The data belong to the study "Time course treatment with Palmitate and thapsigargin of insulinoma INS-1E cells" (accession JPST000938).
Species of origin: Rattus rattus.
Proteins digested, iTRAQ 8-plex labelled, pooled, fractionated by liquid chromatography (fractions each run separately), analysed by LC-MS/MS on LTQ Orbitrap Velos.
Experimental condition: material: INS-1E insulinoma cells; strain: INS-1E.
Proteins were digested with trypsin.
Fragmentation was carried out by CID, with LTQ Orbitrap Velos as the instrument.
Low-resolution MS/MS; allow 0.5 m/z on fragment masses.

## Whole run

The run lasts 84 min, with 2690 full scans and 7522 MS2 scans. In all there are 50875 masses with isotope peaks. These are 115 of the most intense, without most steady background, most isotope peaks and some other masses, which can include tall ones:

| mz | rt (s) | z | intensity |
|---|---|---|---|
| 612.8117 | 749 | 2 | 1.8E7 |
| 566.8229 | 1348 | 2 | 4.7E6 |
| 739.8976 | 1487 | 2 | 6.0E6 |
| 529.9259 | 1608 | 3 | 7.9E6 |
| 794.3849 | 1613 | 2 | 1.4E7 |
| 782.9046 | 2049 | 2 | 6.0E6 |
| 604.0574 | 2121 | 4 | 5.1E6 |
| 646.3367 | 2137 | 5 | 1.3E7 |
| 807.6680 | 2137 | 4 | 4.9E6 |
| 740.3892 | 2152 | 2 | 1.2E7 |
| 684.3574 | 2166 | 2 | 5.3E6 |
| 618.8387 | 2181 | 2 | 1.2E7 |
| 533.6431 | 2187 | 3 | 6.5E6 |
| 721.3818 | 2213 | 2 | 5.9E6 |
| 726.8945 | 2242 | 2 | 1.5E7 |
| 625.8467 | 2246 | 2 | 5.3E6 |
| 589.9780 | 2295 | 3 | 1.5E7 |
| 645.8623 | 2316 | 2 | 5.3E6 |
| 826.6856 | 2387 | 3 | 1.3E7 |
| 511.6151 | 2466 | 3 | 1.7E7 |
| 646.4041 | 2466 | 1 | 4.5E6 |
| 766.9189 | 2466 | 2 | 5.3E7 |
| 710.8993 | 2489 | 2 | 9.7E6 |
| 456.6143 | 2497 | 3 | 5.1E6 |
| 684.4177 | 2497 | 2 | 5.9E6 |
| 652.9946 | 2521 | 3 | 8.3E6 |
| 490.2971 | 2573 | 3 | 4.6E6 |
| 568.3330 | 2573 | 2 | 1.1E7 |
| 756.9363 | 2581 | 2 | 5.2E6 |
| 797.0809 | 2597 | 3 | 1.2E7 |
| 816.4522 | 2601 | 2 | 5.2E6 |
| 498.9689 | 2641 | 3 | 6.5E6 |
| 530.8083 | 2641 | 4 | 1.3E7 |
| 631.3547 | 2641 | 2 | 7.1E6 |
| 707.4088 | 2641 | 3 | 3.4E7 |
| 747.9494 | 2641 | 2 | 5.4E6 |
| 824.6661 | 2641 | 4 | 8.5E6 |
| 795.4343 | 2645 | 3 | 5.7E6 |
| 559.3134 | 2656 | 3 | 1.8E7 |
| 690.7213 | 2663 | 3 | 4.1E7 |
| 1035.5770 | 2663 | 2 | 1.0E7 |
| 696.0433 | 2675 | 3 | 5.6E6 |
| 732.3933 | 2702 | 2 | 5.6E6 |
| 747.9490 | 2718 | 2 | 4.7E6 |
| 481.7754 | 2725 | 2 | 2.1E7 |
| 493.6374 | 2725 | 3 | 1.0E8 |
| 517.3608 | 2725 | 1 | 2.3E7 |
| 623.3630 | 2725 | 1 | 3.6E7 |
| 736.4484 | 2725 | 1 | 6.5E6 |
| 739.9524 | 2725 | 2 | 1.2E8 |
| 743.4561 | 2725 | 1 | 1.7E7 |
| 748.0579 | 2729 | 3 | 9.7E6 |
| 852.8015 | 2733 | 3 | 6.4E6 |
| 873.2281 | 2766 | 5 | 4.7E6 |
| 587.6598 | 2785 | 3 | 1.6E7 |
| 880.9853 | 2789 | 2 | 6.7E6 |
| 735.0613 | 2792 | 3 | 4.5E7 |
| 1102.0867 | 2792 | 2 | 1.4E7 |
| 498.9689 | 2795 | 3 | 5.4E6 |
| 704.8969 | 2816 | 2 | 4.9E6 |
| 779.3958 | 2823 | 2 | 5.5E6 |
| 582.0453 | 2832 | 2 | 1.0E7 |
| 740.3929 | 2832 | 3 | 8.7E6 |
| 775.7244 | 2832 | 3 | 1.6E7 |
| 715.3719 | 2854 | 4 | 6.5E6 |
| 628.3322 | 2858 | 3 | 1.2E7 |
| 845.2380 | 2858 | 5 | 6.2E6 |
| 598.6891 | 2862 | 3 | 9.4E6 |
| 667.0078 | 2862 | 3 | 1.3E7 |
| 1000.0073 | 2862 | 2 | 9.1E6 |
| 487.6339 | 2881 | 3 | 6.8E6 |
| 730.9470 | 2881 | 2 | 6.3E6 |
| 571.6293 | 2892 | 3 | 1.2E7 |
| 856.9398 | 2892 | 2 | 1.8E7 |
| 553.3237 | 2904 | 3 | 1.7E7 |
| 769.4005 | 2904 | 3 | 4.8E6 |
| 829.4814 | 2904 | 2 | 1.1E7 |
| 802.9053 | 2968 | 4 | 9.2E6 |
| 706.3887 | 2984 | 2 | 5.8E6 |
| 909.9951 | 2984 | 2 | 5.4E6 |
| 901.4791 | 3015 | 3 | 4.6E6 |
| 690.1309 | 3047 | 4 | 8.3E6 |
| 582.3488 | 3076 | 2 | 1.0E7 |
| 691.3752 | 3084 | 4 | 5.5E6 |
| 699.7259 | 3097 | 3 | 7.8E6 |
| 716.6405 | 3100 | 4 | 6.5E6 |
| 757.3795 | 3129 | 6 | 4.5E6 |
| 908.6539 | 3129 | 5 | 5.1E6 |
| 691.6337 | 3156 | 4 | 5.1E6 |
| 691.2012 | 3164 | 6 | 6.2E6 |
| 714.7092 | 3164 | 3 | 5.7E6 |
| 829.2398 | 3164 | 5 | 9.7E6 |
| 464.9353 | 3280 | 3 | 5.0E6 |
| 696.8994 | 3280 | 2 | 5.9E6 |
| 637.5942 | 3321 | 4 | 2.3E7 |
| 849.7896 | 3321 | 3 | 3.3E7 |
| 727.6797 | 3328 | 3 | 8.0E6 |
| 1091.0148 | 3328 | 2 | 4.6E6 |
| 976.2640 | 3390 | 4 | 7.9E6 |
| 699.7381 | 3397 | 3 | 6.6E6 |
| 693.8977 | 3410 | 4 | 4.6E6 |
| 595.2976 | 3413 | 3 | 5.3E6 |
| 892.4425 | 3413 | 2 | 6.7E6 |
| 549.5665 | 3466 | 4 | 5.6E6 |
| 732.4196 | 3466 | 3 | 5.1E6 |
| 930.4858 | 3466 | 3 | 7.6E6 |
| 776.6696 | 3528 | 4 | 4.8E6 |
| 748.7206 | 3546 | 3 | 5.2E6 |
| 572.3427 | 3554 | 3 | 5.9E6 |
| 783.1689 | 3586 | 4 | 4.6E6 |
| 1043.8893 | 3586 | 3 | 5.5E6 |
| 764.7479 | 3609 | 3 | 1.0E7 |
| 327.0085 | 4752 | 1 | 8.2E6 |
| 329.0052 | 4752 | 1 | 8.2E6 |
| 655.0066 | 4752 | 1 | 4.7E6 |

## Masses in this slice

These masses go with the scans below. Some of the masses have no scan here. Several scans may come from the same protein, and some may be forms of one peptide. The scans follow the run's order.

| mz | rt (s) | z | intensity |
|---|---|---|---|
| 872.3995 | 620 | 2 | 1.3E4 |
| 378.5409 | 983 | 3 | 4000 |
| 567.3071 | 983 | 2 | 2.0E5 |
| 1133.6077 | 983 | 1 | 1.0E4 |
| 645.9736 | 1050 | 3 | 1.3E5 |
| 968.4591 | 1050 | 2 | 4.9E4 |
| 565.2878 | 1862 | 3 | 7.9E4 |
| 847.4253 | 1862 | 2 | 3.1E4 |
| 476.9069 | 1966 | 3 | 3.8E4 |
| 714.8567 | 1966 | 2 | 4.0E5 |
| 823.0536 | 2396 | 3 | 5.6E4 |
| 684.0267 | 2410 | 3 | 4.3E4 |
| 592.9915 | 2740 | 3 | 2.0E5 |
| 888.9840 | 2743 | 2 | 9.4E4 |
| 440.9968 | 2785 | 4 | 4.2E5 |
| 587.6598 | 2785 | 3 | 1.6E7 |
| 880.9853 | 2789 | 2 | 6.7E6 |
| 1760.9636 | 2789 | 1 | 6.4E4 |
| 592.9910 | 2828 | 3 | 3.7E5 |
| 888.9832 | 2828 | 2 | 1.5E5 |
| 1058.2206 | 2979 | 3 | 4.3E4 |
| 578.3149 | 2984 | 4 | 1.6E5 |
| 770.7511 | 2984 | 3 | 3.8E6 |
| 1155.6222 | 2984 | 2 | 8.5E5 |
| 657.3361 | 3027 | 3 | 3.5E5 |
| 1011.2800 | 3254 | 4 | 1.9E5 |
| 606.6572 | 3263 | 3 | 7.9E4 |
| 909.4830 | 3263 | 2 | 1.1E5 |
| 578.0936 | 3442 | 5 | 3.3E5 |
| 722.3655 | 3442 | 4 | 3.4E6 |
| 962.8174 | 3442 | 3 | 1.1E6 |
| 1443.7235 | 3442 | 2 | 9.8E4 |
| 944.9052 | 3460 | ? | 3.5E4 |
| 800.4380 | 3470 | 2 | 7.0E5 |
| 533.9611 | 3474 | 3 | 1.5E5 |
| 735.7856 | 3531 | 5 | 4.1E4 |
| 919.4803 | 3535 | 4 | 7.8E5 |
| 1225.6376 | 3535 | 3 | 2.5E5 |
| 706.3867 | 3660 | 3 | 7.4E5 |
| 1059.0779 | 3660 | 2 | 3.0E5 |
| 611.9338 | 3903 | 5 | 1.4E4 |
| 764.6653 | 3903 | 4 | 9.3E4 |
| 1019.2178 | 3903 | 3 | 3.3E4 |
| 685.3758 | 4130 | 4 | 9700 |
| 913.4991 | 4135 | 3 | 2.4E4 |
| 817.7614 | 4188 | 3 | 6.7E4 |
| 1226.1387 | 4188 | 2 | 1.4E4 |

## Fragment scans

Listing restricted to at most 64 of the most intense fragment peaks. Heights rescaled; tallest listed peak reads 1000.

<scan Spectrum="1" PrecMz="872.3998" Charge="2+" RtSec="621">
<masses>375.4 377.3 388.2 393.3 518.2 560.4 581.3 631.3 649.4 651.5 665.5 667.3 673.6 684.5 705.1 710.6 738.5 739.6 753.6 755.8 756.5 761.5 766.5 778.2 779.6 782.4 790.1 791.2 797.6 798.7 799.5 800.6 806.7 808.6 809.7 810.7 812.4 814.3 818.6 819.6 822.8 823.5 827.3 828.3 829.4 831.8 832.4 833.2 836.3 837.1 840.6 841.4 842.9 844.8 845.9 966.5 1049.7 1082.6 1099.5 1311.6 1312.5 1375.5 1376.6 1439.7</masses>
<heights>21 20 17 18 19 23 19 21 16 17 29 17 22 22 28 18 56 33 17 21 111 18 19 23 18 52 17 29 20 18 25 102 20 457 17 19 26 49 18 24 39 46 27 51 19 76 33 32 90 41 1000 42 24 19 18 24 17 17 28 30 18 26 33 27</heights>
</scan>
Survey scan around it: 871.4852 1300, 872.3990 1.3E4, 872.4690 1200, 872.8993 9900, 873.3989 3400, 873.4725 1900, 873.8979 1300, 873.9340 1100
What it could be:
1. [+304.2054]-M[+15.9949]EQQEM[+15.9949]AQQER 0.90
Peaks accounted for: 966.5 = b5 | 778.2 = y6 | 560.4 = y4 | 631.3 = y5

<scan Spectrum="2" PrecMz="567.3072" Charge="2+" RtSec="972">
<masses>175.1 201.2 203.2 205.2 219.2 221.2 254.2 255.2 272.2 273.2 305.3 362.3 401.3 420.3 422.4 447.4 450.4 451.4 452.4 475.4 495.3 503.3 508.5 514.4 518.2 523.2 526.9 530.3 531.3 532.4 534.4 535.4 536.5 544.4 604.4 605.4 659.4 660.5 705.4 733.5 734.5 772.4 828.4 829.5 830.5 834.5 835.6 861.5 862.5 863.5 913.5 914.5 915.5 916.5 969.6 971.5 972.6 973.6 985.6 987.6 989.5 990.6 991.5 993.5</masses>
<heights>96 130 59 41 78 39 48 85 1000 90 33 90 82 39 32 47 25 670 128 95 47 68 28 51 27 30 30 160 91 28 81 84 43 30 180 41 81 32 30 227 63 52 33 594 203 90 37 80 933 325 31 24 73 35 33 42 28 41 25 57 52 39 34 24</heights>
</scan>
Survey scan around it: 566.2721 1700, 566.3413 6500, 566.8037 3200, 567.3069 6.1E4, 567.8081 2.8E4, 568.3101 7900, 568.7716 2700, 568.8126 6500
What it could be:
1. [+304.2054]-GLEEEPR 0.99
Peaks accounted for: 272.2 = y2 | 862.5 = b5 | 863.5 = b5 isotope | 733.5 = b4 | 604.4 = b3 | 530.3 = y4 | 175.1 = y1 | 475.4 = b2 | 362.3 = b1 | 834.5 = a5 | 255.2 = y2-NH3 | 401.3 = y3 | 659.4 = y5 | 734.5 = b4 isotope | 772.4 = y6 | 254.2 = y2-H2O | 447.4 = a2 | 605.4 = b3 isotope | 660.5 = y5 isotope | 705.4 = a4

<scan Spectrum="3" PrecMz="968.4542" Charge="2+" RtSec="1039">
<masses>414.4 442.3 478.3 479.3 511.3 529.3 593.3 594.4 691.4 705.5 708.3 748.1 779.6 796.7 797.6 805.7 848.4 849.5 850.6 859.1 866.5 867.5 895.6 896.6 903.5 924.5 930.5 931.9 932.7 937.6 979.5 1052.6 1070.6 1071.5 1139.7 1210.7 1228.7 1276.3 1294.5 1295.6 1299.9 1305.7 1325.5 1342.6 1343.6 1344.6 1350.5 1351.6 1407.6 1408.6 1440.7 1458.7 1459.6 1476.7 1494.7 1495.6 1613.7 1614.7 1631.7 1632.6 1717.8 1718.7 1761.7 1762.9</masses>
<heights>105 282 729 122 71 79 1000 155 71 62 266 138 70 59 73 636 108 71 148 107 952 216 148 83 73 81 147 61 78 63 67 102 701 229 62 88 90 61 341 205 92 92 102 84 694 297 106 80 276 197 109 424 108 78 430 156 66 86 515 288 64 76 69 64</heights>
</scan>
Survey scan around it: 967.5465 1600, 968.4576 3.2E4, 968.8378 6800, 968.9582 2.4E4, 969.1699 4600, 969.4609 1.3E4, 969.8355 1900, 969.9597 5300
What it could be:
1. [+304.2054]-HSGPNSADSAN[+0.9840]DGFVR 0.98
Peaks accounted for: 593.3 = y5 | 866.5 = y8 | 478.3 = y4 | 1070.6 = b8 | 1343.6 = b11 | 1494.7 = y15 | 1458.7 = b12 | 1344.6 = b11 isotope | 442.3 = b1 | 1407.6 = y14 | 708.3 = y6 | 1071.5 = b8 isotope | 1408.6 = y14 isotope | 1495.6 = y15 isotope | 594.4 = y5 isotope | 748.1 = y15++ | 479.3 = y4 isotope | 1440.7 = b12-H2O | 848.4 = y8-H2O | 1459.6 = b12 isotope | 1350.5 = y13 | 1052.6 = y10 or b8-H2O | 1325.5 = b11-H2O | 1228.7 = b10 | 1210.7 = b10-H2O | 1351.6 = y13 isotope | 529.3 = b2 | 1476.7 = y15-H2O | 797.6 = b5 | 691.4 = y6-NH3 | 849.5 = y8-H2O isotope | 511.3 = b2-H2O | 1761.7 = b15 | 1762.9 = b15 isotope | 937.6 = b7-H2O

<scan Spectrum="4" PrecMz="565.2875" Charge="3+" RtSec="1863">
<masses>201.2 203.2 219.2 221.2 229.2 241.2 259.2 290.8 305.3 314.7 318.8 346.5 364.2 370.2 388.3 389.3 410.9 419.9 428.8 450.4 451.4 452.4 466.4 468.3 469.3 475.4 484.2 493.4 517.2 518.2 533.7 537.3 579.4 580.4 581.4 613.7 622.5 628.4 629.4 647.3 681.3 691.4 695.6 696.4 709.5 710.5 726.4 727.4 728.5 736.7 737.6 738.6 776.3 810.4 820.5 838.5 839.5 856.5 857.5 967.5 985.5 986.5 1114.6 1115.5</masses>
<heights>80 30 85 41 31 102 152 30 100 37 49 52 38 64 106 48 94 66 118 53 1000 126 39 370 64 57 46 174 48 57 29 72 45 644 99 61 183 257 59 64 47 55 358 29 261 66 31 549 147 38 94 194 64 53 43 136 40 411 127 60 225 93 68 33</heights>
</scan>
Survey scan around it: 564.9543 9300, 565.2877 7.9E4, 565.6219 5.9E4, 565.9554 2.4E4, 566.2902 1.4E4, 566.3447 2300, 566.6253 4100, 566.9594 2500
What it could be:
1. [+304.2054]-YC[+57.0215]VEEEEK[+304.2054] 0.99
Peaks accounted for: 451.4 = y1 | 580.4 = y2 | 727.4 = b3 | 856.5 = b4 | 468.3 = b1 | 709.5 = y3 | 628.4 = b2 | 985.5 = b5 | 622.5 = b7++ | 493.4 = b5++ | 728.5 = b3 isotope | 838.5 = y4 | 857.5 = b4 isotope | 452.4 = y1 isotope | 428.8 = b4++ | 581.4 = y2 isotope | 410.9 = y4-H2O++ | 986.5 = b5 isotope | 1114.6 = b6 | 710.5 = y3 isotope | 469.3 = b1 isotope | 629.4 = b2 isotope | 691.4 = y3-H2O | 820.5 = y4-H2O | 839.5 = y4 isotope | 1115.5 = b6 isotope | 290.8 = y2++

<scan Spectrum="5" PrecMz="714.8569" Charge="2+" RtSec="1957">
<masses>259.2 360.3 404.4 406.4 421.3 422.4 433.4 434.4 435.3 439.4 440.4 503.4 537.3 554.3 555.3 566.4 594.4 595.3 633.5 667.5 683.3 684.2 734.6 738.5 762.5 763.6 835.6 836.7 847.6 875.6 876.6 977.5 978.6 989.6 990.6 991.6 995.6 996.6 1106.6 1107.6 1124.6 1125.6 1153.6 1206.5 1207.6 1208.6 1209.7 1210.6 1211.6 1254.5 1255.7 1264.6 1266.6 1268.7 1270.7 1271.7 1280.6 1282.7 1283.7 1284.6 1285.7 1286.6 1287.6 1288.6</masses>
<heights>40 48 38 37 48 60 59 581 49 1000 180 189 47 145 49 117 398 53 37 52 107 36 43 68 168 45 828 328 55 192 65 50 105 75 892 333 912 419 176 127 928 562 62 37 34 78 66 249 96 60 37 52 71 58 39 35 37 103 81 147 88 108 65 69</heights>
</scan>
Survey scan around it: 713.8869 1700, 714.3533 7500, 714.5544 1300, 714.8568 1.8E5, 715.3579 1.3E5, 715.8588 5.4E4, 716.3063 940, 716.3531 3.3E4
What it could be:
1. [+304.2054]-EC[+57.0215]PAIDYTR 0.99
Peaks accounted for: 439.4 = y3 | 995.6 = y8 | 990.6 = b6 | 835.6 = y7 | 434.4 = b1 | 996.6 = y8 isotope | 594.4 = b2 | 991.6 = b6 isotope | 836.7 = y7 isotope | 875.6 = b5 | 440.4 = y3 isotope | 762.5 = b4 | 554.3 = y4 | 566.4 = a2 | 978.6 = y8-NH3 | 738.5 = y6 | 876.6 = b5 isotope | 1153.6 = b7 | 847.6 = a5 | 595.3 = b2 isotope | 667.5 = y5 | 977.5 = y8-H2O | 435.3 = b1 isotope | 555.3 = y4 isotope | 421.3 = y3-H2O | 537.3 = y4-NH3 | 763.6 = b4 isotope | 734.6 = a4 | 259.2 = y2-NH3 | 406.4 = a1

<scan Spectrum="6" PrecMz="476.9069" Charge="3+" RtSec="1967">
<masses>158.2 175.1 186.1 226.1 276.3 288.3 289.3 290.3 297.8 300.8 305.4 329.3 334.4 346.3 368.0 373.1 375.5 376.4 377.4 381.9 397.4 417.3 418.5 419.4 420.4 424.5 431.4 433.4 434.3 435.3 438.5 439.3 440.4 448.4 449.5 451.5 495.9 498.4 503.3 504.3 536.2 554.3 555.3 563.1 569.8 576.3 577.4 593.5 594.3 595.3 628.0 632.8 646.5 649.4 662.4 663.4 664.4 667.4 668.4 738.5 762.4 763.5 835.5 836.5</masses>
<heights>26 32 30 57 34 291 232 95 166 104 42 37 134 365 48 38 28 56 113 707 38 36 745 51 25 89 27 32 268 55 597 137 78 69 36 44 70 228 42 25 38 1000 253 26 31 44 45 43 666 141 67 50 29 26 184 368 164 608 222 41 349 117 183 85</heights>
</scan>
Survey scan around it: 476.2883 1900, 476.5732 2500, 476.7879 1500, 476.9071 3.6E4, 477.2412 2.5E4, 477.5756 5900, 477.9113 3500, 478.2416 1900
The same neutral mass as scan 5, in a different charge state and at about the same time. Recurring here: that scan's b1, b2, b4, y3, y4, y5, y6 and y7.
What it could be:
1. [+304.2054]-EC[+57.0215]PAIDYTR 0.99
Peaks accounted for: 554.3 = y4 | 418.5 = y7++ | 381.9 = b4++ | 594.3 = b2 | 667.4 = y5 | 438.5 = b5++ | 663.4 = a3 | 346.3 = b3++ | 762.4 = b4 | 434.3 = b1 | 555.3 = y4 isotope | 498.4 = y8++ | 668.4 = y5 isotope | 835.5 = y7 | 297.8 = b2++ | 595.3 = b2 isotope | 439.3 = y3 | 334.4 = y5++ | 763.5 = b4 isotope | 836.5 = y7 isotope | 495.9 = b6++ | 628.0 = b8++ | 435.3 = b1 isotope | 576.3 = b2-H2O | 738.5 = y6 | 276.3 = y2 | 175.1 = y1 | 158.2 = y1-NH3 | 649.4 = y5-H2O

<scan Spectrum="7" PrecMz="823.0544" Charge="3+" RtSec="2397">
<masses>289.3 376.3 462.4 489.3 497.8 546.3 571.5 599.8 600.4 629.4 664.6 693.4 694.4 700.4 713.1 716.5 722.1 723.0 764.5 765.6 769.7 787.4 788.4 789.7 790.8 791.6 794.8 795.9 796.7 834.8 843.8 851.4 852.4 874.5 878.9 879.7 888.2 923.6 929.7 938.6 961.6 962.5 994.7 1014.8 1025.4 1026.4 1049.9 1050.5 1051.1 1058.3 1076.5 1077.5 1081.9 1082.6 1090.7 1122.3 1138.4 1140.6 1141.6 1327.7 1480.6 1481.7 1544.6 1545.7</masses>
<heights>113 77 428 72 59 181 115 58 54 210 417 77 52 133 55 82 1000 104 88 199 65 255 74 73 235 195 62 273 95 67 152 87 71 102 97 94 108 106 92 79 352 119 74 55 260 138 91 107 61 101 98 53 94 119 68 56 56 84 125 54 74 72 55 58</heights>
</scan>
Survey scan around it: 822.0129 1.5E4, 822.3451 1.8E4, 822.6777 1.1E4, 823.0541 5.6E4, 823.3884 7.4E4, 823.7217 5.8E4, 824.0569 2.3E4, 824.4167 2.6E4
What it could be:
1. [+304.2054]-AIRYDAFGEDSSSAM[+15.9949]GAENR 0.99
Peaks accounted for: 722.1 = b10++ | 462.4 = b5++ | 664.6 = b9++ | 961.6 = b15++ | 1025.4 = y10 | 765.6 = b11++ | 546.3 = y5 | 1026.4 = y10 isotope | 1141.6 = b7 | 571.5 = b7++ | 289.3 = y2 | 888.2 = b14++ | 923.6 = b5 | 878.9 = b14-H2O++ | 764.5 = y7 or y15-NH3++ | 851.4 = y8 | 1140.6 = y11 | 938.6 = y9 | 376.3 = b1 | 693.4 = y6 | 994.7 = b6 | 497.8 = b6++ | 599.8 = b8++ | 1545.7 = y15 isotope | 1544.6 = y15 | 713.1 = b10-H2O++ | 1327.7 = b9

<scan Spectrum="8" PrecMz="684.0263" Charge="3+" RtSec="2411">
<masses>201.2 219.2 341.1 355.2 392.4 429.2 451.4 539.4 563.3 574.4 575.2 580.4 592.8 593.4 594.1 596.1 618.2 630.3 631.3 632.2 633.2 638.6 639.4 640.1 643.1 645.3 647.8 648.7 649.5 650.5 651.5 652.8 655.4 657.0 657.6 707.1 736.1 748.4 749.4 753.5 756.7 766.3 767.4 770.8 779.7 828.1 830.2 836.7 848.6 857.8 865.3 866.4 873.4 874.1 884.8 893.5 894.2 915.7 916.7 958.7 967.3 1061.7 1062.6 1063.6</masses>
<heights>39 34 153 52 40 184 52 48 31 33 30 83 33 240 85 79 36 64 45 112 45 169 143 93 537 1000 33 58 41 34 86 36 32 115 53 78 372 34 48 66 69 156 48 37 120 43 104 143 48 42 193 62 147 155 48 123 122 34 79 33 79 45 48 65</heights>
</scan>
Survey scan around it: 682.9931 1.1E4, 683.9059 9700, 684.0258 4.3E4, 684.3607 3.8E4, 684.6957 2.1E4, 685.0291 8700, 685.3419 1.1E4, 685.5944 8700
What it could be:
1. [+304.2054]-SFVDK[+304.2054]VGESNNM[+15.9949]V 0.99
Peaks accounted for: 643.1 = b6++ | 736.1 = b8++ | 593.4 = b5++ | 865.3 = y8 | 638.6 = b3 | 766.3 = y7 | 836.7 = b10++ | 893.5 = b11++ | 779.7 = b9++ | 830.2 = y12++ | 580.4 = y5 | 967.3 = b12++ | 707.1 = y10++ | 756.7 = y11++ | 753.5 = b4 | 866.4 = y8 isotope | 539.4 = b2 | 767.4 = y7 isotope | 392.4 = b1 | 563.3 = y5-NH3

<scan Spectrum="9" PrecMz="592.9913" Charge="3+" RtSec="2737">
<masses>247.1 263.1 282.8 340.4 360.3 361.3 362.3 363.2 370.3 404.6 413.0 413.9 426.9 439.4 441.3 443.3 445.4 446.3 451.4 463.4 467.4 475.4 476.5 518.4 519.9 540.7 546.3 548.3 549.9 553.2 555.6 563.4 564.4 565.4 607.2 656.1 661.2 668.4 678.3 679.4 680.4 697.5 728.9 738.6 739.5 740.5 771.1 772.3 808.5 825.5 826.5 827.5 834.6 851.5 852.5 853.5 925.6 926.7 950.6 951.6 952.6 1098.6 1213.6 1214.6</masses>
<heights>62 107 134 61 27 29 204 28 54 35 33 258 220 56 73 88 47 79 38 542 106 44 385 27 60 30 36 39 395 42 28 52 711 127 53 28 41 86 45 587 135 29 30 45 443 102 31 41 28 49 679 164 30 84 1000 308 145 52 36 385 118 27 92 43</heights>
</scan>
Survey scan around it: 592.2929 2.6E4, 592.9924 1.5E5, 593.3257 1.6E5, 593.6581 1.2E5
What it could be:
1. [+304.2054]-TFDAIVM[+15.9949]DP[+15.9949]K[+304.2054] 0.90
Peaks accounted for: 852.5 = b5 | 564.4 = y2 | 826.5 = y4 | 679.4 = y3 | 463.4 = y5++ | 739.5 = b4 | 549.9 = b7++ | 476.5 = b6++ | 951.6 = b6 | 853.5 = b5 isotope | 413.9 = y4++ | 426.9 = b5++ | 827.5 = y4 isotope | 925.6 = y5 | 680.4 = y3 isotope | 282.8 = y2++ | 565.4 = y2 isotope | 952.6 = b6 isotope | 467.4 = b6-H2O++ | 740.5 = b4 isotope | 1213.6 = b8 | 668.4 = b3 | 340.4 = y3++ | 519.9 = y6++ | 926.7 = y5 isotope | 1214.6 = b8 isotope | 451.4 = y1 | 834.6 = b5-H2O | 555.6 = y7++ | 808.5 = y4-H2O | 1098.6 = b7

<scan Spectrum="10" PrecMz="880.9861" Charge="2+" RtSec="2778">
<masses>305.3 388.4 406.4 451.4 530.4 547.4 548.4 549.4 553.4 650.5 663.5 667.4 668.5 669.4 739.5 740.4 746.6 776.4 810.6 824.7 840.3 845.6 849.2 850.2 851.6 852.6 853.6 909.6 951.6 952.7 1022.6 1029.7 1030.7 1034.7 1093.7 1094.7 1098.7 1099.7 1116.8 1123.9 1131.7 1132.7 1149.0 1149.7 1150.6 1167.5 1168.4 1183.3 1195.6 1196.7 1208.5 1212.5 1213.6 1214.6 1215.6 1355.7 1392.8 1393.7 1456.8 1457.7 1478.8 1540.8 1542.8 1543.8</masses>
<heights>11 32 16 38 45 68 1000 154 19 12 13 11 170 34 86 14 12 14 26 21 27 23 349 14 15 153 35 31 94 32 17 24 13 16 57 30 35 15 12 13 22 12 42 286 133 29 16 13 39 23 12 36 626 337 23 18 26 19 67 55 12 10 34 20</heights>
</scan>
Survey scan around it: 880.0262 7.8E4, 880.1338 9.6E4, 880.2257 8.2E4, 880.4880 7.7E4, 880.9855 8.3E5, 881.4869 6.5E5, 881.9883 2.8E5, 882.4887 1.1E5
Compared with scan 9, this peptide measures about 15.99 Da lighter. Recurring here: scan 9's b3, b4, b5, b6, b7, b8 and y1. Shifted by that mass, divided by the ion's charge: scan 9's y2 to 548.4, y3 to 663.5, y4 to 810.6, y5 to 909.6, y7++ to 547.4.
What it could be:
1. [+304.2054]-TFDAIVM[+15.9949]DPK[+304.2054] 0.99
Peaks accounted for: 548.4 = y2 | 1213.6 = b8 | 1214.6 = b8 isotope | 668.5 = b3 | 549.4 = y2 isotope | 852.6 = b5 | 951.6 = b6 | 739.5 = b4 | 547.4 = y7++ | 1093.7 = y7 | 530.4 = y2-H2O | 1195.6 = b8-H2O | 451.4 = y1 | 853.6 = b5 isotope | 1098.7 = b7 | 669.4 = b3 isotope | 952.7 = b6 isotope | 909.6 = y5 | 1094.7 = y7 isotope | 810.6 = y4 | 824.7 = a5 | 406.4 = b1 | 1099.7 = b7 isotope | 740.4 = b4 isotope | 663.5 = y3

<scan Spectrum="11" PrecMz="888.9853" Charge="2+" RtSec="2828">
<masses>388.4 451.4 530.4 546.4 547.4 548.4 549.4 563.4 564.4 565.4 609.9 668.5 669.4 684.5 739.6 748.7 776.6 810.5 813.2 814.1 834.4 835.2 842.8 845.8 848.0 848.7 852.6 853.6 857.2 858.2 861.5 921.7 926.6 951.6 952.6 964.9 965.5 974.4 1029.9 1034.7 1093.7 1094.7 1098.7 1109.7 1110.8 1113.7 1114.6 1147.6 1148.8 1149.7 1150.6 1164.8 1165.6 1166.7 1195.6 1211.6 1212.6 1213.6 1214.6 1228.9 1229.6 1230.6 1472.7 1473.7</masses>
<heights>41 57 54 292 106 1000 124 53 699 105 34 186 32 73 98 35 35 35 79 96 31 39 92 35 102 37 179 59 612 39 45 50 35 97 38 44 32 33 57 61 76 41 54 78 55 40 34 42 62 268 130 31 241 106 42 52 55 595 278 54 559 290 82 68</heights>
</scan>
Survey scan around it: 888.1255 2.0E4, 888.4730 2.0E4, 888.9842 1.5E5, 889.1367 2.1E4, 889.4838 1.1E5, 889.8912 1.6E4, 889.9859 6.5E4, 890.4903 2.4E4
The same neutral mass as scan 9, in a different charge state, but 2 min later. A modification may sit on another residue here, which would move the fragments between the two sites. The peaks in common include scan 9's b3, b4, b5, b6 and y1.
What it could be:
1. [+304.2054]-TFDAIVM[+31.9898]DPK[+304.2054] 0.90
Peaks accounted for: 548.4 = y2 | 1229.6 = b8 | 546.4 = y7-H2O++ | 1230.6 = b8 isotope | 668.5 = b3 | 852.6 = b5 | 549.4 = y2 isotope | 739.6 = b4 | 951.6 = b6 | 1109.7 = y7 | 853.6 = b5 isotope | 451.4 = y1 | 1110.8 = y7 isotope | 530.4 = y2-H2O | 1211.6 = b8-H2O | 952.6 = b6 isotope | 669.4 = b3 isotope | 834.4 = b5-H2O

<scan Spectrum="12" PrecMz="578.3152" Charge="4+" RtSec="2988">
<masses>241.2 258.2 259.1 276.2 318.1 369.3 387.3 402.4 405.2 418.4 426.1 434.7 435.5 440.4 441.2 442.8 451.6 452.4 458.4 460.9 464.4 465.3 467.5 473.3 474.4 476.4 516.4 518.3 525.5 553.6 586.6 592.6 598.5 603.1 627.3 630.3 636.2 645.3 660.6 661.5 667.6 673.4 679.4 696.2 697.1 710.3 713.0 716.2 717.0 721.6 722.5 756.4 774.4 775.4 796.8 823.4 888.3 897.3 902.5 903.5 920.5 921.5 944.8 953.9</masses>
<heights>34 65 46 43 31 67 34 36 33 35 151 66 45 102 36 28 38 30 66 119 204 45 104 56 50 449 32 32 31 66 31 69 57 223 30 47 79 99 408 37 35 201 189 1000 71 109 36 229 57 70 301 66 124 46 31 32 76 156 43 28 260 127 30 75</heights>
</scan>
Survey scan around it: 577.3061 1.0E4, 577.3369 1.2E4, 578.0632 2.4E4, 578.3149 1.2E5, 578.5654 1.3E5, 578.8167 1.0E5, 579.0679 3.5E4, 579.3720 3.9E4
What it could be:
1. [+304.2054]-LK[+304.2054]TPGVDAPSW[+31.9898]LEEQ 0.85
2. other 0.15
Peaks accounted for: 696.2 = b8++ | 476.4 = b3++ | 660.6 = b7++ | 920.5 = y7 | 603.1 = b6++ | 897.3 = b11++ | 426.1 = b2++ | 921.5 = y7 isotope | 276.2 = y2 | 418.4 = b1 | 405.2 = y3 | 518.3 = y4 | 823.4 = y6

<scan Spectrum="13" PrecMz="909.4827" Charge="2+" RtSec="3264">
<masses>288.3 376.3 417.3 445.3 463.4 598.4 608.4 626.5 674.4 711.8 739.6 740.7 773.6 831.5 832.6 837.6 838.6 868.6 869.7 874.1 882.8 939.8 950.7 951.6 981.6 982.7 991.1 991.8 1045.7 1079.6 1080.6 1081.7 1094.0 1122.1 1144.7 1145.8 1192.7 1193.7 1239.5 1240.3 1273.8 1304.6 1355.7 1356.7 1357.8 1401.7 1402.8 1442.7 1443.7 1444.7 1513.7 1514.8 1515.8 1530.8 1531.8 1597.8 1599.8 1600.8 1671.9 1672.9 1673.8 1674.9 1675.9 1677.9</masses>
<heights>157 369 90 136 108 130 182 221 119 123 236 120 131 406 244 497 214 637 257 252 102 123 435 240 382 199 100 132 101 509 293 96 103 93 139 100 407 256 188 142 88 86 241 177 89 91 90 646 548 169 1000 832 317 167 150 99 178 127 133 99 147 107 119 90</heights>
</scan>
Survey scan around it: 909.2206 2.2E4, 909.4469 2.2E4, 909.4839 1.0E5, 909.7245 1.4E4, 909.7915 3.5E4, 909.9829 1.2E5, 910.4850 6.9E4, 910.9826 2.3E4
What it could be:
1. [+304.2054]-ASYLEIYQEEIR 0.99
Peaks accounted for: 1442.7 = y11 | 868.6 = b5 | 1443.7 = y11 isotope | 1079.6 = y8 | 837.6 = y6 | 950.7 = y7 | 1192.7 = y9 | 981.6 = b6 | 376.3 = b1 | 1080.6 = y8 isotope | 869.7 = b5 isotope | 1193.7 = y9 isotope | 1355.7 = y10 | 951.6 = y7 isotope | 739.6 = b4 | 626.5 = b3 | 838.6 = y6 isotope | 982.7 = b6 isotope | 608.4 = b3-H2O | 1356.7 = y10 isotope | 1530.8 = b10 | 288.3 = y2 | 1531.8 = b10 isotope | 1144.7 = b7 | 445.3 = b2-H2O | 598.4 = a3 | 740.7 = b4 isotope | 674.4 = y5 | 463.4 = b2 | 1145.8 = b7 isotope | 1401.7 = b9 | 1402.8 = b9 isotope | 417.3 = y3

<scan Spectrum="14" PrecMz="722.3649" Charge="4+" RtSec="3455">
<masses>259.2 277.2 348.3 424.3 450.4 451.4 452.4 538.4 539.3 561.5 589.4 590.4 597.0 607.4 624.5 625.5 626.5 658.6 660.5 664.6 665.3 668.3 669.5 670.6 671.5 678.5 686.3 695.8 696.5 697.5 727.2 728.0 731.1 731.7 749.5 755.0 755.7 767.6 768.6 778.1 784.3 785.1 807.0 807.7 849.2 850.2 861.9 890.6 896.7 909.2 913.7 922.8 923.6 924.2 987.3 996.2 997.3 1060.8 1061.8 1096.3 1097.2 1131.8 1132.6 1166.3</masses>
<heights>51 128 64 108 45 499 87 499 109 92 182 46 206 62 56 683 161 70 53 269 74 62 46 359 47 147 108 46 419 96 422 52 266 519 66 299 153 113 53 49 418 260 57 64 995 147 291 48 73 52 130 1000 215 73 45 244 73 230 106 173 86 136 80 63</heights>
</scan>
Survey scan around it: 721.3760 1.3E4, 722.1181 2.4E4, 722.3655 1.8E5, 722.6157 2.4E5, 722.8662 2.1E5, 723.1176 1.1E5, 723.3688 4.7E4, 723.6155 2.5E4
What it could be:
1. [+304.2054]-VRGPEYDAFLDEFM[+15.9949]EAASSK[+304.2054] 0.99
Peaks accounted for: 922.8 = b13++ | 849.2 = b12++ | 625.5 = y3 | 451.4 = y1 | 538.4 = y2 | 727.2 = b10++ | 696.5 = y4 | 784.3 = b11++ | 670.6 = b9++ | 996.2 = b14++ | 1060.8 = b15++ | 597.0 = b8++ | 589.4 = a3 | 1096.3 = b16++ | 626.5 = y3 isotope | 678.5 = y4-H2O | 1131.8 = b17++ | 913.7 = b13-H2O++ | 767.6 = y5 | 539.3 = y2 isotope | 561.5 = b7++ | 452.4 = y1 isotope | 896.7 = y6 | 749.5 = y5-H2O | 607.4 = y3-H2O | 768.6 = y5 isotope | 660.5 = y9++

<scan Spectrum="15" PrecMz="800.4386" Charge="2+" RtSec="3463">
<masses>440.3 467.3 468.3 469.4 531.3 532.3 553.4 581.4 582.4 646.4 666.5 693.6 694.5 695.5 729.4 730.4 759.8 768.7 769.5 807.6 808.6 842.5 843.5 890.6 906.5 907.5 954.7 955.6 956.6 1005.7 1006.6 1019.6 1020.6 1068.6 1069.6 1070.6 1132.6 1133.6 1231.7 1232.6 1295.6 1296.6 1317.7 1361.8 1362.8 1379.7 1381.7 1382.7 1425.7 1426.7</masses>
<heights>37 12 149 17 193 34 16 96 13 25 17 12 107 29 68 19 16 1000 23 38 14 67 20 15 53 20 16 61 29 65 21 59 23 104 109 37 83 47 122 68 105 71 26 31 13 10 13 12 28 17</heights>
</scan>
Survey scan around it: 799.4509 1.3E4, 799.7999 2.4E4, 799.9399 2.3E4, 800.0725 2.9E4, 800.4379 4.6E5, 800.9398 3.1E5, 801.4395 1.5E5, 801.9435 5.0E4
What it could be:
1. [+304.2054]-YLLLM[+15.9949]DLQDR 0.99
Peaks accounted for: 531.3 = y4 | 468.3 = b1 | 1069.6 = b6 | 694.5 = b3 | 581.4 = b2 | 1132.6 = y9 | 1019.6 = y8 | 906.5 = y7 | 1133.6 = y9 isotope | 807.6 = b4 | 1070.6 = b6 isotope | 440.3 = a1 | 532.3 = y4 isotope | 695.5 = b3 isotope | 1425.7 = b9 | 646.4 = y5 | 1020.6 = y8 isotope | 907.5 = y7 isotope | 1426.7 = b9 isotope | 469.4 = b1 isotope | 666.5 = a3 | 553.4 = a2 | 808.6 = b4 isotope | 582.4 = b2 isotope

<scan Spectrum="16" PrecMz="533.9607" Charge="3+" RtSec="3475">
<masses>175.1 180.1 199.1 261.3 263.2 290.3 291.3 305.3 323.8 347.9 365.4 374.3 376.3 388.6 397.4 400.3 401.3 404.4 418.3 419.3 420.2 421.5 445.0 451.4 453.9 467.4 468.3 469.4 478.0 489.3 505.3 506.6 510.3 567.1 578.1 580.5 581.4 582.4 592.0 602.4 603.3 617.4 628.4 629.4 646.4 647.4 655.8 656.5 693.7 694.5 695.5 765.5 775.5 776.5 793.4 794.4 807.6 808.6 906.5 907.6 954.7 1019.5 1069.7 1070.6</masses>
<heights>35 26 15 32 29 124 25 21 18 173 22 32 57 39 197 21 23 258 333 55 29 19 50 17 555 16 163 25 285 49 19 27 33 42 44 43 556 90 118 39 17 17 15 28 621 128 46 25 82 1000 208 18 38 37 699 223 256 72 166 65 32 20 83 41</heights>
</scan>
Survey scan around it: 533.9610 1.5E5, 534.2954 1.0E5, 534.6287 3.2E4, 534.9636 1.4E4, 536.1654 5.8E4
Same neutral mass as scan 15, in a different charge state and at about the same time. Recurring here: scan 15's b1, b2, b3, b4, b6, y5, y7 and y8.
What it could be:
1. [+304.2054]-YLLLM[+15.9949]DLQDR 0.99
Peaks accounted for: 694.5 = b3 | 793.4 = y6 | 646.4 = y5 | 581.4 = b2 | 453.9 = y7++ | 418.3 = y3 | 478.0 = b5++ | 404.4 = b4++ | 807.6 = b4 | 794.4 = y6 isotope | 695.5 = b3 isotope | 397.4 = y6++ | 347.9 = b3++ | 906.5 = y7 | 468.3 = b1 | 647.4 = y5 isotope | 290.3 = y2 | 592.0 = b7++ | 582.4 = b2 isotope | 1069.7 = b6 | 808.6 = b4 isotope | 907.6 = y7 isotope | 419.3 = y3 isotope | 567.1 = y9++ | 1070.6 = b6 isotope | 175.1 = y1 | 510.3 = y8++ | 954.7 = b5 | 629.4 = y5-NH3 | 469.4 = b1 isotope | 401.3 = y3-NH3 | 400.3 = y3-H2O | 1019.5 = y8

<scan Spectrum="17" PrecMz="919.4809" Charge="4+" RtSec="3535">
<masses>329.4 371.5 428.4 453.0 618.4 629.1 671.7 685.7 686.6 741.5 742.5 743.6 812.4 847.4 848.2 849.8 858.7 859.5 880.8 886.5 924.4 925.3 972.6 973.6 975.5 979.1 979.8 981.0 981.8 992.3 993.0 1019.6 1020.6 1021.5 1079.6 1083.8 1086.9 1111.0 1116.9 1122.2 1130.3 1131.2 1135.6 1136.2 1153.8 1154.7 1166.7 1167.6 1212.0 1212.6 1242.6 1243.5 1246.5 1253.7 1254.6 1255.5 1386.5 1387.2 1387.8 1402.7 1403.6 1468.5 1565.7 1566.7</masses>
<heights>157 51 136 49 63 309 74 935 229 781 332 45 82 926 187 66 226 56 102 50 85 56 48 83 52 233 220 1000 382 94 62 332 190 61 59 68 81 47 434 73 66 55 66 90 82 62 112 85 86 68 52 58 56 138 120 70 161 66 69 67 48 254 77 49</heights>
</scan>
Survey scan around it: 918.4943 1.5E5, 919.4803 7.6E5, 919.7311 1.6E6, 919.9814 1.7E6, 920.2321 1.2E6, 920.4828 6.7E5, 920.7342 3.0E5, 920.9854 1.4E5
What it could be:
1. [+304.2054]-LLSPIASNRLPPEPGLPDSYSFDYPTDVGPR 0.99
Peaks accounted for: 981.0 = b16++ | 685.7 = b10++ | 847.4 = b13++ | 741.5 = y7 | 742.5 = y7 isotope | 1019.6 = y9 | 629.1 = b9++ | 858.7 = y15++ | 1020.6 = y9 isotope | 1386.5 = b23++ | 329.4 = y3 | 1253.7 = y11 | 428.4 = y4 | 1254.6 = y11 isotope | 1166.7 = y10 | 992.3 = y18++ | 1212.0 = b20++ | 924.4 = b15++ | 1167.6 = y10 isotope | 1153.8 = y21++ | 1086.9 = b18++ or y30+++ | 1083.8 = b8-NH3 | 1130.3 = b19++ | 618.4 = b3 | 371.5 = y7++ | 886.5 = y8-H2O | 453.0 = y8++

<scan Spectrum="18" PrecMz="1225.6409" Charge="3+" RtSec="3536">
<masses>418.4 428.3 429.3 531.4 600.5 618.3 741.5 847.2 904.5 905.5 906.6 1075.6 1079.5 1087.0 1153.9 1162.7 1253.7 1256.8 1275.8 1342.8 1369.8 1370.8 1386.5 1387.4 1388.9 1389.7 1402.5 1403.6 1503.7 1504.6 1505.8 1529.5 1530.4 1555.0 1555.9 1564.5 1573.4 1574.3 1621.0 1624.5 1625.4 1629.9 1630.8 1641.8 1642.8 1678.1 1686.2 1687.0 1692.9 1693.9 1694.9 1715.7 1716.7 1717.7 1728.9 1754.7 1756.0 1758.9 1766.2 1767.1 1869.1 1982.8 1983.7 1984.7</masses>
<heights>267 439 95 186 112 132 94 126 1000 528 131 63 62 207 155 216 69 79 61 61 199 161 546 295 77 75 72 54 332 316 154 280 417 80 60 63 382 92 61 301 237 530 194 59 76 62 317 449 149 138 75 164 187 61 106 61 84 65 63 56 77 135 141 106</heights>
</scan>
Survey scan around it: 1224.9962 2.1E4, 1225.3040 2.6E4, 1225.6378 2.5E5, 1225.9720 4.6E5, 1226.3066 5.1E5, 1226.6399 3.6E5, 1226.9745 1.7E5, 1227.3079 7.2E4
Same neutral mass as scan 17, at another charge and at about the same time. The peaks in common include that scan's b3, b13++, b23++, y4, y7, y11 and y21++.
What it could be:
1. [+304.2054]-LLSPIASNRLPPEPGLPDSYSFDYPTDVGPR 0.90
Peaks accounted for: 904.5 = y8 | 1386.5 = b23++ | 905.5 = y8 isotope | 428.3 = y4 | 1503.7 = y13 | 1504.6 = y13 isotope | 1624.5 = b27++ | 1529.5 = y28++ | 418.4 = b1 | 1087.0 = b18++ or y30+++ | 1369.8 = b10 | 1716.7 = y15 isotope | 531.4 = b2 | 1715.7 = y15 | 1370.8 = b10 isotope | 1153.9 = y21++ | 1692.9 = b13 | 1983.7 = y18 isotope | 1693.9 = b13 isotope | 1982.8 = y18 | 618.3 = b3 | 847.2 = b13++ | 600.5 = b3-H2O | 429.3 = y4 isotope | 741.5 = y7 | 1256.8 = b9 | 1388.9 = y25++ | 1253.7 = y11

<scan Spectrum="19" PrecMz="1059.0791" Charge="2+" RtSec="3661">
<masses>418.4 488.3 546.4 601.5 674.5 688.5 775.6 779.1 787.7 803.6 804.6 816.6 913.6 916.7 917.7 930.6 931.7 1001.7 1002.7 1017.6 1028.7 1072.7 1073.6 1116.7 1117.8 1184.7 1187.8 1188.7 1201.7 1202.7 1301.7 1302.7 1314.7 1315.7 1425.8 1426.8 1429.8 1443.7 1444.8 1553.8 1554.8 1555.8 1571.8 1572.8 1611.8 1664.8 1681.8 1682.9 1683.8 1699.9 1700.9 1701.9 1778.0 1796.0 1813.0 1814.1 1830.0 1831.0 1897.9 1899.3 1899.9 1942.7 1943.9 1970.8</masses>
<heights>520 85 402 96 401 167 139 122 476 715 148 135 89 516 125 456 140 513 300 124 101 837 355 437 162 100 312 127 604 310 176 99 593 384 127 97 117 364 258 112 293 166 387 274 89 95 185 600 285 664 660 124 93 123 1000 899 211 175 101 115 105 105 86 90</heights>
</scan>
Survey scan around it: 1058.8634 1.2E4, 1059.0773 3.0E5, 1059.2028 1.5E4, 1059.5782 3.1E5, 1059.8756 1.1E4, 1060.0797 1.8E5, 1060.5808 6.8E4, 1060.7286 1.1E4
What it could be:
1. [+304.2054]-LQQELEAANQSLAELR 0.99
Peaks accounted for: 1813.0 = b14-NH3 | 1814.1 = b14-NH3 isotope | 1072.7 = y10 | 803.6 = b4 | 1699.9 = y15 | 1700.9 = y15 isotope | 1201.7 = y11 | 1314.7 = y12 | 418.4 = b1 | 916.7 = b5 | 1001.7 = y9 | 930.6 = y8 | 1116.7 = b7 | 546.4 = b2 | 674.5 = b3 | 1571.8 = y14 | 1315.7 = y12 isotope | 1443.7 = y13 | 1073.6 = y10 isotope | 1187.8 = b8 | 1202.7 = y11 isotope | 1002.7 = y9 isotope | 1554.8 = y14-NH3 | 1572.8 = y14 isotope | 1444.8 = y13 isotope | 1830.0 = b14 | 1681.8 = y15-H2O | 1301.7 = b9 | 1831.0 = b14 isotope | 688.5 = y6 | 1555.8 = y14-NH3 isotope | 1117.8 = b7 isotope | 804.6 = b4 isotope | 931.7 = y8 isotope | 775.6 = a4 | 816.6 = y7 | 1188.7 = b8 isotope | 1425.8 = y13-H2O | 917.7 = b5 isotope | 1429.8 = b10 | 1553.8 = y14-H2O | 1028.7 = b6-NH3 | 1184.7 = y11-NH3 | 1302.7 = b9 isotope | 601.5 = y5 | 913.6 = y8-NH3 | 488.3 = y4

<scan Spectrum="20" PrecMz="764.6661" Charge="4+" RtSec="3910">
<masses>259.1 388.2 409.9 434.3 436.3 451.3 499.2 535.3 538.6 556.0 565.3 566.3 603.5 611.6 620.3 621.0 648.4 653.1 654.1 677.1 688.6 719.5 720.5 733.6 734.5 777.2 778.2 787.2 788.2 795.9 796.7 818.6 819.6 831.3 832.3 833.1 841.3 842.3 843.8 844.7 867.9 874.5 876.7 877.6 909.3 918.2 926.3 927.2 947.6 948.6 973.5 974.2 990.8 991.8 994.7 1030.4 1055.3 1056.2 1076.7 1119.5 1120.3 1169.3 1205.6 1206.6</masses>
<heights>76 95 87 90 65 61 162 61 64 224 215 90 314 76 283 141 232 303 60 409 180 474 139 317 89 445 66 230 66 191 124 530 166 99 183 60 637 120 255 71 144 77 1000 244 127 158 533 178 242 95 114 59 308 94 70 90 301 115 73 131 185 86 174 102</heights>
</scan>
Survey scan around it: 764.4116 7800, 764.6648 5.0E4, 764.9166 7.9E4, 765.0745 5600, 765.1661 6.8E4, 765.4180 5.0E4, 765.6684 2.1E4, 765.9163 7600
What it could be:
1. [+304.2054]-ETLAVEEEVAQSLLELK[+304.2054]EC[+57.0215]TR 0.99
Peaks accounted for: 876.7 = y12++ | 841.3 = y11++ or y19+++ | 926.3 = y13++ | 818.6 = b5 | 719.5 = b4 | 777.2 = y10++ | 677.1 = y8++ | 733.6 = y9++ | 603.5 = b8++ | 990.8 = y14++ | 653.1 = b9++ | 1055.3 = y15++ | 947.6 = b6 | 648.4 = b3 | 787.2 = b12-H2O++ | 556.0 = y6++ | 565.3 = y4 | 795.9 = b12++ | 688.6 = b10++ | 1205.6 = b8 | 819.6 = b5 isotope | 720.5 = b4 isotope | 1119.5 = y16++ | 909.3 = b14++ | 973.5 = b15++ | 1206.6 = b8 isotope | 948.6 = b6 isotope | 566.3 = y4 isotope | 1030.4 = b16++ | 434.3 = b1 | 409.9 = b5++ | 1169.3 = y17++ | 259.1 = y2-NH3 | 1076.7 = b7 | 436.3 = y3 | 535.3 = b2

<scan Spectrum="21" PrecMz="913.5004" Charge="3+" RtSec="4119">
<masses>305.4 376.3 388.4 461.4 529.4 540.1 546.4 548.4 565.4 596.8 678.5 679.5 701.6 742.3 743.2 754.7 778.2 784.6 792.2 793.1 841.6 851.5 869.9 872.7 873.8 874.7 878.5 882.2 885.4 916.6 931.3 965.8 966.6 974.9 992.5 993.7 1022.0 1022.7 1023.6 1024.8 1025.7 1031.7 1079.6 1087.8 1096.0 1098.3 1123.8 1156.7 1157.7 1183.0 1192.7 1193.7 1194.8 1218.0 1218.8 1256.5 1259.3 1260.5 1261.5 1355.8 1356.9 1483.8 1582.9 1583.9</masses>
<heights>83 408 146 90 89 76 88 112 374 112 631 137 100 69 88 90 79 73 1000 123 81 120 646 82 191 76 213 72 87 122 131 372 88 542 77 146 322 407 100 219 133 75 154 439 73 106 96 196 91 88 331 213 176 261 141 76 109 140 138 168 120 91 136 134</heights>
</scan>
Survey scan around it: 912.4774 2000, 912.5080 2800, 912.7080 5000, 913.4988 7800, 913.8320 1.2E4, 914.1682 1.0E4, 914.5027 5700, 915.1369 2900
What it could be:
1. [+304.2054]-APEVSQYIYQVYDSILK[+304.2054]N 0.99
Peaks accounted for: 792.2 = b11++ | 678.5 = y3 | 974.9 = b14++ | 1087.8 = b16++ | 376.3 = b1 | 565.4 = y2 | 965.8 = b14-H2O++ | 1192.7 = b8 | 1022.0 = b15-H2O++ | 1193.7 = b8 isotope | 878.5 = y5 | 1156.7 = y7 | 873.8 = b12++ | 1355.8 = b9 | 1079.6 = b7 | 993.7 = y6 | 679.5 = y3 isotope | 1582.9 = b11 | 1583.9 = b11 isotope | 931.3 = b13++ | 916.6 = b6 | 1356.9 = b9 isotope | 548.4 = y2-NH3 | 701.6 = b4 | 1483.8 = b10 | 1157.7 = y7 isotope | 742.3 = b10++

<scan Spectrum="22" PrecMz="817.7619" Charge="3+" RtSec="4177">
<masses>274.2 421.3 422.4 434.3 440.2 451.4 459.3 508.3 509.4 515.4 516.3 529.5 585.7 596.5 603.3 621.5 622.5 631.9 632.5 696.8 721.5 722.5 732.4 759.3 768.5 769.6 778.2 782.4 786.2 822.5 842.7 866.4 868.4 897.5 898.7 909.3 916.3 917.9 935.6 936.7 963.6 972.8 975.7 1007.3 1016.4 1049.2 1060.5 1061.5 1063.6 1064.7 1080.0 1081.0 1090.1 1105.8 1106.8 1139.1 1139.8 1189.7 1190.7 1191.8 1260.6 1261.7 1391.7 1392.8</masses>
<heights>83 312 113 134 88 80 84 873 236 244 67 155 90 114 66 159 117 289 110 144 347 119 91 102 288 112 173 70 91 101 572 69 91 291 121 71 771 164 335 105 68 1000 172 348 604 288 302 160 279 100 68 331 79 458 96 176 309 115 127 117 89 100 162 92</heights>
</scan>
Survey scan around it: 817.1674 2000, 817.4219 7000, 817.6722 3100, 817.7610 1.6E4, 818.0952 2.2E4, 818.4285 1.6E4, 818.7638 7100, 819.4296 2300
What it could be:
1. [+304.2054]-ESTVTLQQAEYEFLSFVR 0.99
Peaks accounted for: 972.8 = b14++ | 508.3 = y4 | 916.3 = b13++ | 1016.4 = b15++ | 842.7 = b12++ | 1007.3 = b15-H2O++ | 721.5 = b4 | 935.6 = b6 | 421.3 = y3 | 1060.5 = y8 | 897.5 = y7 | 631.9 = b9++ | 768.5 = y6 | 1063.6 = b7 | 509.4 = y4 isotope | 1139.1 = b17++ | 778.2 = b11++ | 1391.7 = b10 | 1061.5 = y8 isotope | 621.5 = y5 | 434.3 = b1 | 898.7 = y7 isotope | 722.5 = b4 isotope | 1189.7 = y9 | 422.4 = y3 isotope | 769.6 = y6 isotope | 936.7 = b6 isotope | 759.3 = y12++ | 822.5 = b5 | 1064.7 = b7 isotope | 1392.8 = b10 isotope | 1260.6 = y10 | 274.2 = y2 | 866.4 = y14++ | 963.6 = b14-H2O++ | 603.3 = y5-H2O

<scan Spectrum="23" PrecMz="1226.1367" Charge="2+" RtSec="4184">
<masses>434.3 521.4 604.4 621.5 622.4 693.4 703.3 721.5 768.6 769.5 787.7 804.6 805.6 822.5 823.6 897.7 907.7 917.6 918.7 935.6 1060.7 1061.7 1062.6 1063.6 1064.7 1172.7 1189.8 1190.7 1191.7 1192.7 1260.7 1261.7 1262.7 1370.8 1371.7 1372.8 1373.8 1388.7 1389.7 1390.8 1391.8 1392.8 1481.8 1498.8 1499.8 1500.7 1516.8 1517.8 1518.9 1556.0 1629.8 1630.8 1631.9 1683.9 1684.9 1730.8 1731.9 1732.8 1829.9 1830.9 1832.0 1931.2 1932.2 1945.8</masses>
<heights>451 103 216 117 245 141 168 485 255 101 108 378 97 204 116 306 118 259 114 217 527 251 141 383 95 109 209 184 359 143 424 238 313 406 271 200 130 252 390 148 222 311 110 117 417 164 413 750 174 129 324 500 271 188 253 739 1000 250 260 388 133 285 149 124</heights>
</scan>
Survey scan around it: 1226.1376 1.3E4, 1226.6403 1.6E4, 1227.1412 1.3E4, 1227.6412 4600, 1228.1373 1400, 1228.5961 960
The same neutral mass as scan 22, at another charge and at about the same time. Recurring here: scan 22's b7, b10, y5, y6, y7, y8, y9 and y10.
What it could be:
1. [+304.2054]-ESTVTLQQAEYEFLSFVR 0.99
Peaks accounted for: 1730.8 = y14 | 1060.7 = y8 | 721.5 = b4 | 434.3 = b1 | 1260.7 = y10 | 1516.8 = y12 | 1830.9 = b13 | 1063.6 = b7 | 804.6 = b5-H2O | 1191.7 = b8 | 1629.8 = y13 | 1262.7 = b9 | 897.7 = y7 | 1931.2 = y16 | 1829.9 = y15 | 917.6 = b6-H2O | 768.6 = y6 | 1388.7 = y11 | 1061.7 = y8 isotope | 622.4 = b3 | 1261.7 = y10 isotope | 1391.8 = b10 | 935.6 = b6 | 604.4 = b3-H2O or y5-NH3 | 1189.8 = y9 | 822.5 = b5 | 1683.9 = b12 | 1190.7 = y9 isotope | 703.3 = b4-H2O | 1932.2 = y16 isotope | 1192.7 = b8 isotope | 693.4 = a4 | 1832.0 = b13 isotope | 907.7 = a6 | 621.5 = y5 | 1498.8 = y12-H2O | 823.6 = b5 isotope | 918.7 = b6-H2O isotope | 521.4 = b2 | 769.5 = y6 isotope | 805.6 = b5-H2O isotope | 1064.7 = b7 isotope

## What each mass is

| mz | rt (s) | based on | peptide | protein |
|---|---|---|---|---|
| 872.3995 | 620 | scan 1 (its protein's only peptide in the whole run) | [+304.2054]-M[+15.9949]EQQEM[+15.9949]AQQER | Rrp36 (rests on one peptide) |
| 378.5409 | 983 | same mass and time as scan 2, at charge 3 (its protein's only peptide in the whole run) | [+304.2054]-GLEEEPR | Plekha5 (rests on one peptide) |
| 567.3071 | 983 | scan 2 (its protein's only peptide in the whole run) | [+304.2054]-GLEEEPR | Plekha5 (rests on one peptide) |
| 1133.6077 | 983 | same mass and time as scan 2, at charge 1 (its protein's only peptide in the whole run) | [+304.2054]-GLEEEPR | Plekha5 (rests on one peptide) |
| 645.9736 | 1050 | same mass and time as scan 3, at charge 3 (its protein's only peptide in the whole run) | [+304.2054]-HSGPNSADSAN[+0.9840]DGFVR | Hnrnpf (rests on one peptide) |
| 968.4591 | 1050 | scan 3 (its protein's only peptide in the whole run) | [+304.2054]-HSGPNSADSAN[+0.9840]DGFVR | Hnrnpf (rests on one peptide) |
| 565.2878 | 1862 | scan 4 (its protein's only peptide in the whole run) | [+304.2054]-YC[+57.0215]VEEEEK[+304.2054] | Gtf2i (rests on one peptide) |
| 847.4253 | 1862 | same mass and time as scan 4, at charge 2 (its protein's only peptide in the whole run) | [+304.2054]-YC[+57.0215]VEEEEK[+304.2054] | Gtf2i (rests on one peptide) |
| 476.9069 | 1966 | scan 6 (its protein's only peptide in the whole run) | [+304.2054]-EC[+57.0215]PAIDYTR | Mob4 (rests on one peptide) |
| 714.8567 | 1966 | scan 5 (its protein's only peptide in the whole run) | [+304.2054]-EC[+57.0215]PAIDYTR | Mob4 (rests on one peptide) |
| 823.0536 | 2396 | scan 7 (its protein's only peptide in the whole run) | [+304.2054]-AIRYDAFGEDSSSAM[+15.9949]GAENR | Nop58 (rests on one peptide) |
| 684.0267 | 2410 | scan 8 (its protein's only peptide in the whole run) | [+304.2054]-SFVDK[+304.2054]VGESNNM[+15.9949]V | Golt1b (rests on one peptide) |
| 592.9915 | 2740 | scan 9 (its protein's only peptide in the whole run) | [+304.2054]-TFDAIVM[+15.9949]DP[+15.9949]K[+304.2054] | Pdia4 (rests on one peptide) |
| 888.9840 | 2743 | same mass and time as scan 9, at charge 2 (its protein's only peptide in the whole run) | [+304.2054]-TFDAIVM[+15.9949]DP[+15.9949]K[+304.2054] | Pdia4 (rests on one peptide) |
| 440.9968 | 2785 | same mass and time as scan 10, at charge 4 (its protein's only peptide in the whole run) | [+304.2054]-TFDAIVM[+15.9949]DPK[+304.2054] | Pdia4 (rests on one peptide) |
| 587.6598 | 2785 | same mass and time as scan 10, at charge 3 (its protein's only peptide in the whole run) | [+304.2054]-TFDAIVM[+15.9949]DPK[+304.2054] | Pdia4 (rests on one peptide) |
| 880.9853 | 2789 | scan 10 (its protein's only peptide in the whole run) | [+304.2054]-TFDAIVM[+15.9949]DPK[+304.2054] | Pdia4 (rests on one peptide) |
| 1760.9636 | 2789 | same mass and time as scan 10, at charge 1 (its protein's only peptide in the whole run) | [+304.2054]-TFDAIVM[+15.9949]DPK[+304.2054] | Pdia4 (rests on one peptide) |
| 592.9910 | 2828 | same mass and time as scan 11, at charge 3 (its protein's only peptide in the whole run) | [+304.2054]-TFDAIVM[+31.9898]DPK[+304.2054] | Pdia4 (rests on one peptide) |
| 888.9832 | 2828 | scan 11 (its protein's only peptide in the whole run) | [+304.2054]-TFDAIVM[+31.9898]DPK[+304.2054] | Pdia4 (rests on one peptide) |
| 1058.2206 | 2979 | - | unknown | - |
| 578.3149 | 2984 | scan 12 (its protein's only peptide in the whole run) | [+304.2054]-LK[+304.2054]TPGVDAPSW[+31.9898]LEEQ | Arfip1 (rests on one peptide) |
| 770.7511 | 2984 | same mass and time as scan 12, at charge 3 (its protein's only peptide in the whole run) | [+304.2054]-LK[+304.2054]TPGVDAPSW[+31.9898]LEEQ | Arfip1 (rests on one peptide) |
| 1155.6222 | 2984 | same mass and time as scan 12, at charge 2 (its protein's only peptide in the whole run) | [+304.2054]-LK[+304.2054]TPGVDAPSW[+31.9898]LEEQ | Arfip1 (rests on one peptide) |
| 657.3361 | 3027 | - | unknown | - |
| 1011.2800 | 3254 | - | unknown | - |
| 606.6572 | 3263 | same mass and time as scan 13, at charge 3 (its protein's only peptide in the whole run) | [+304.2054]-ASYLEIYQEEIR | Kif3b (rests on one peptide) |
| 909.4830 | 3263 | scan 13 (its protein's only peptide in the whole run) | [+304.2054]-ASYLEIYQEEIR | Kif3b (rests on one peptide) |
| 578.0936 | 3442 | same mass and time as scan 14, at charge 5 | [+304.2054]-VRGPEYDAFLDEFM[+15.9949]EAASSK[+304.2054] | Me1 |
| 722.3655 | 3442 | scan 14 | [+304.2054]-VRGPEYDAFLDEFM[+15.9949]EAASSK[+304.2054] | Me1 |
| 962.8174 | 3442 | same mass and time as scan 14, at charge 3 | [+304.2054]-VRGPEYDAFLDEFM[+15.9949]EAASSK[+304.2054] | Me1 |
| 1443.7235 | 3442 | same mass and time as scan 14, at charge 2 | [+304.2054]-VRGPEYDAFLDEFM[+15.9949]EAASSK[+304.2054] | Me1 |
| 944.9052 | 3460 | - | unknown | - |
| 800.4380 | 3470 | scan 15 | [+304.2054]-YLLLM[+15.9949]DLQDR | Me1 |
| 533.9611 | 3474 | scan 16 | [+304.2054]-YLLLM[+15.9949]DLQDR | Me1 |
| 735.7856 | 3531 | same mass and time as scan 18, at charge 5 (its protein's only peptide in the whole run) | [+304.2054]-LLSPIASNRLPPEPGLPDSYSFDYPTDVGPR | Raver1 (rests on one peptide) |
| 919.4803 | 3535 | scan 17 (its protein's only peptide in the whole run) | [+304.2054]-LLSPIASNRLPPEPGLPDSYSFDYPTDVGPR | Raver1 (rests on one peptide) |
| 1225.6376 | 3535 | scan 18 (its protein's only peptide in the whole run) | [+304.2054]-LLSPIASNRLPPEPGLPDSYSFDYPTDVGPR | Raver1 (rests on one peptide) |
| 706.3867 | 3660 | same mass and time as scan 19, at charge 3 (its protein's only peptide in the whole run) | [+304.2054]-LQQELEAANQSLAELR | Gripap1 (rests on one peptide) |
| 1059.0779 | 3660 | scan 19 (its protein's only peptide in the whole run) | [+304.2054]-LQQELEAANQSLAELR | Gripap1 (rests on one peptide) |
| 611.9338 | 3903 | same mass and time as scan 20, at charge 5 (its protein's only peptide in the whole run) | [+304.2054]-ETLAVEEEVAQSLLELK[+304.2054]EC[+57.0215]TR | Spc24 (rests on one peptide) |
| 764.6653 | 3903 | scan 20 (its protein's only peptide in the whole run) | [+304.2054]-ETLAVEEEVAQSLLELK[+304.2054]EC[+57.0215]TR | Spc24 (rests on one peptide) |
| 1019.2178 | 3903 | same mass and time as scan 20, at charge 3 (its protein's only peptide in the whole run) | [+304.2054]-ETLAVEEEVAQSLLELK[+304.2054]EC[+57.0215]TR | Spc24 (rests on one peptide) |
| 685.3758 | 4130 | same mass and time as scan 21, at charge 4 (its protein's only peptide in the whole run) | [+304.2054]-APEVSQYIYQVYDSILK[+304.2054]N | Ap2b1 (rests on one peptide) |
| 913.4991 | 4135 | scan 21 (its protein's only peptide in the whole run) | [+304.2054]-APEVSQYIYQVYDSILK[+304.2054]N | Ap2b1 (rests on one peptide) |
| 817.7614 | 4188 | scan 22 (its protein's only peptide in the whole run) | [+304.2054]-ESTVTLQQAEYEFLSFVR | Rexo2 (rests on one peptide) |
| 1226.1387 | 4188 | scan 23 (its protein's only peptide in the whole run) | [+304.2054]-ESTVTLQQAEYEFLSFVR | Rexo2 (rests on one peptide) |

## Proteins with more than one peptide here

- Scans 14, 15 and 16: 2 peptides of NADP-dependent malic enzyme (Me1, P13697, Rattus norvegicus). These scans cover residues 72-81 and 216-235 of its 572 residues.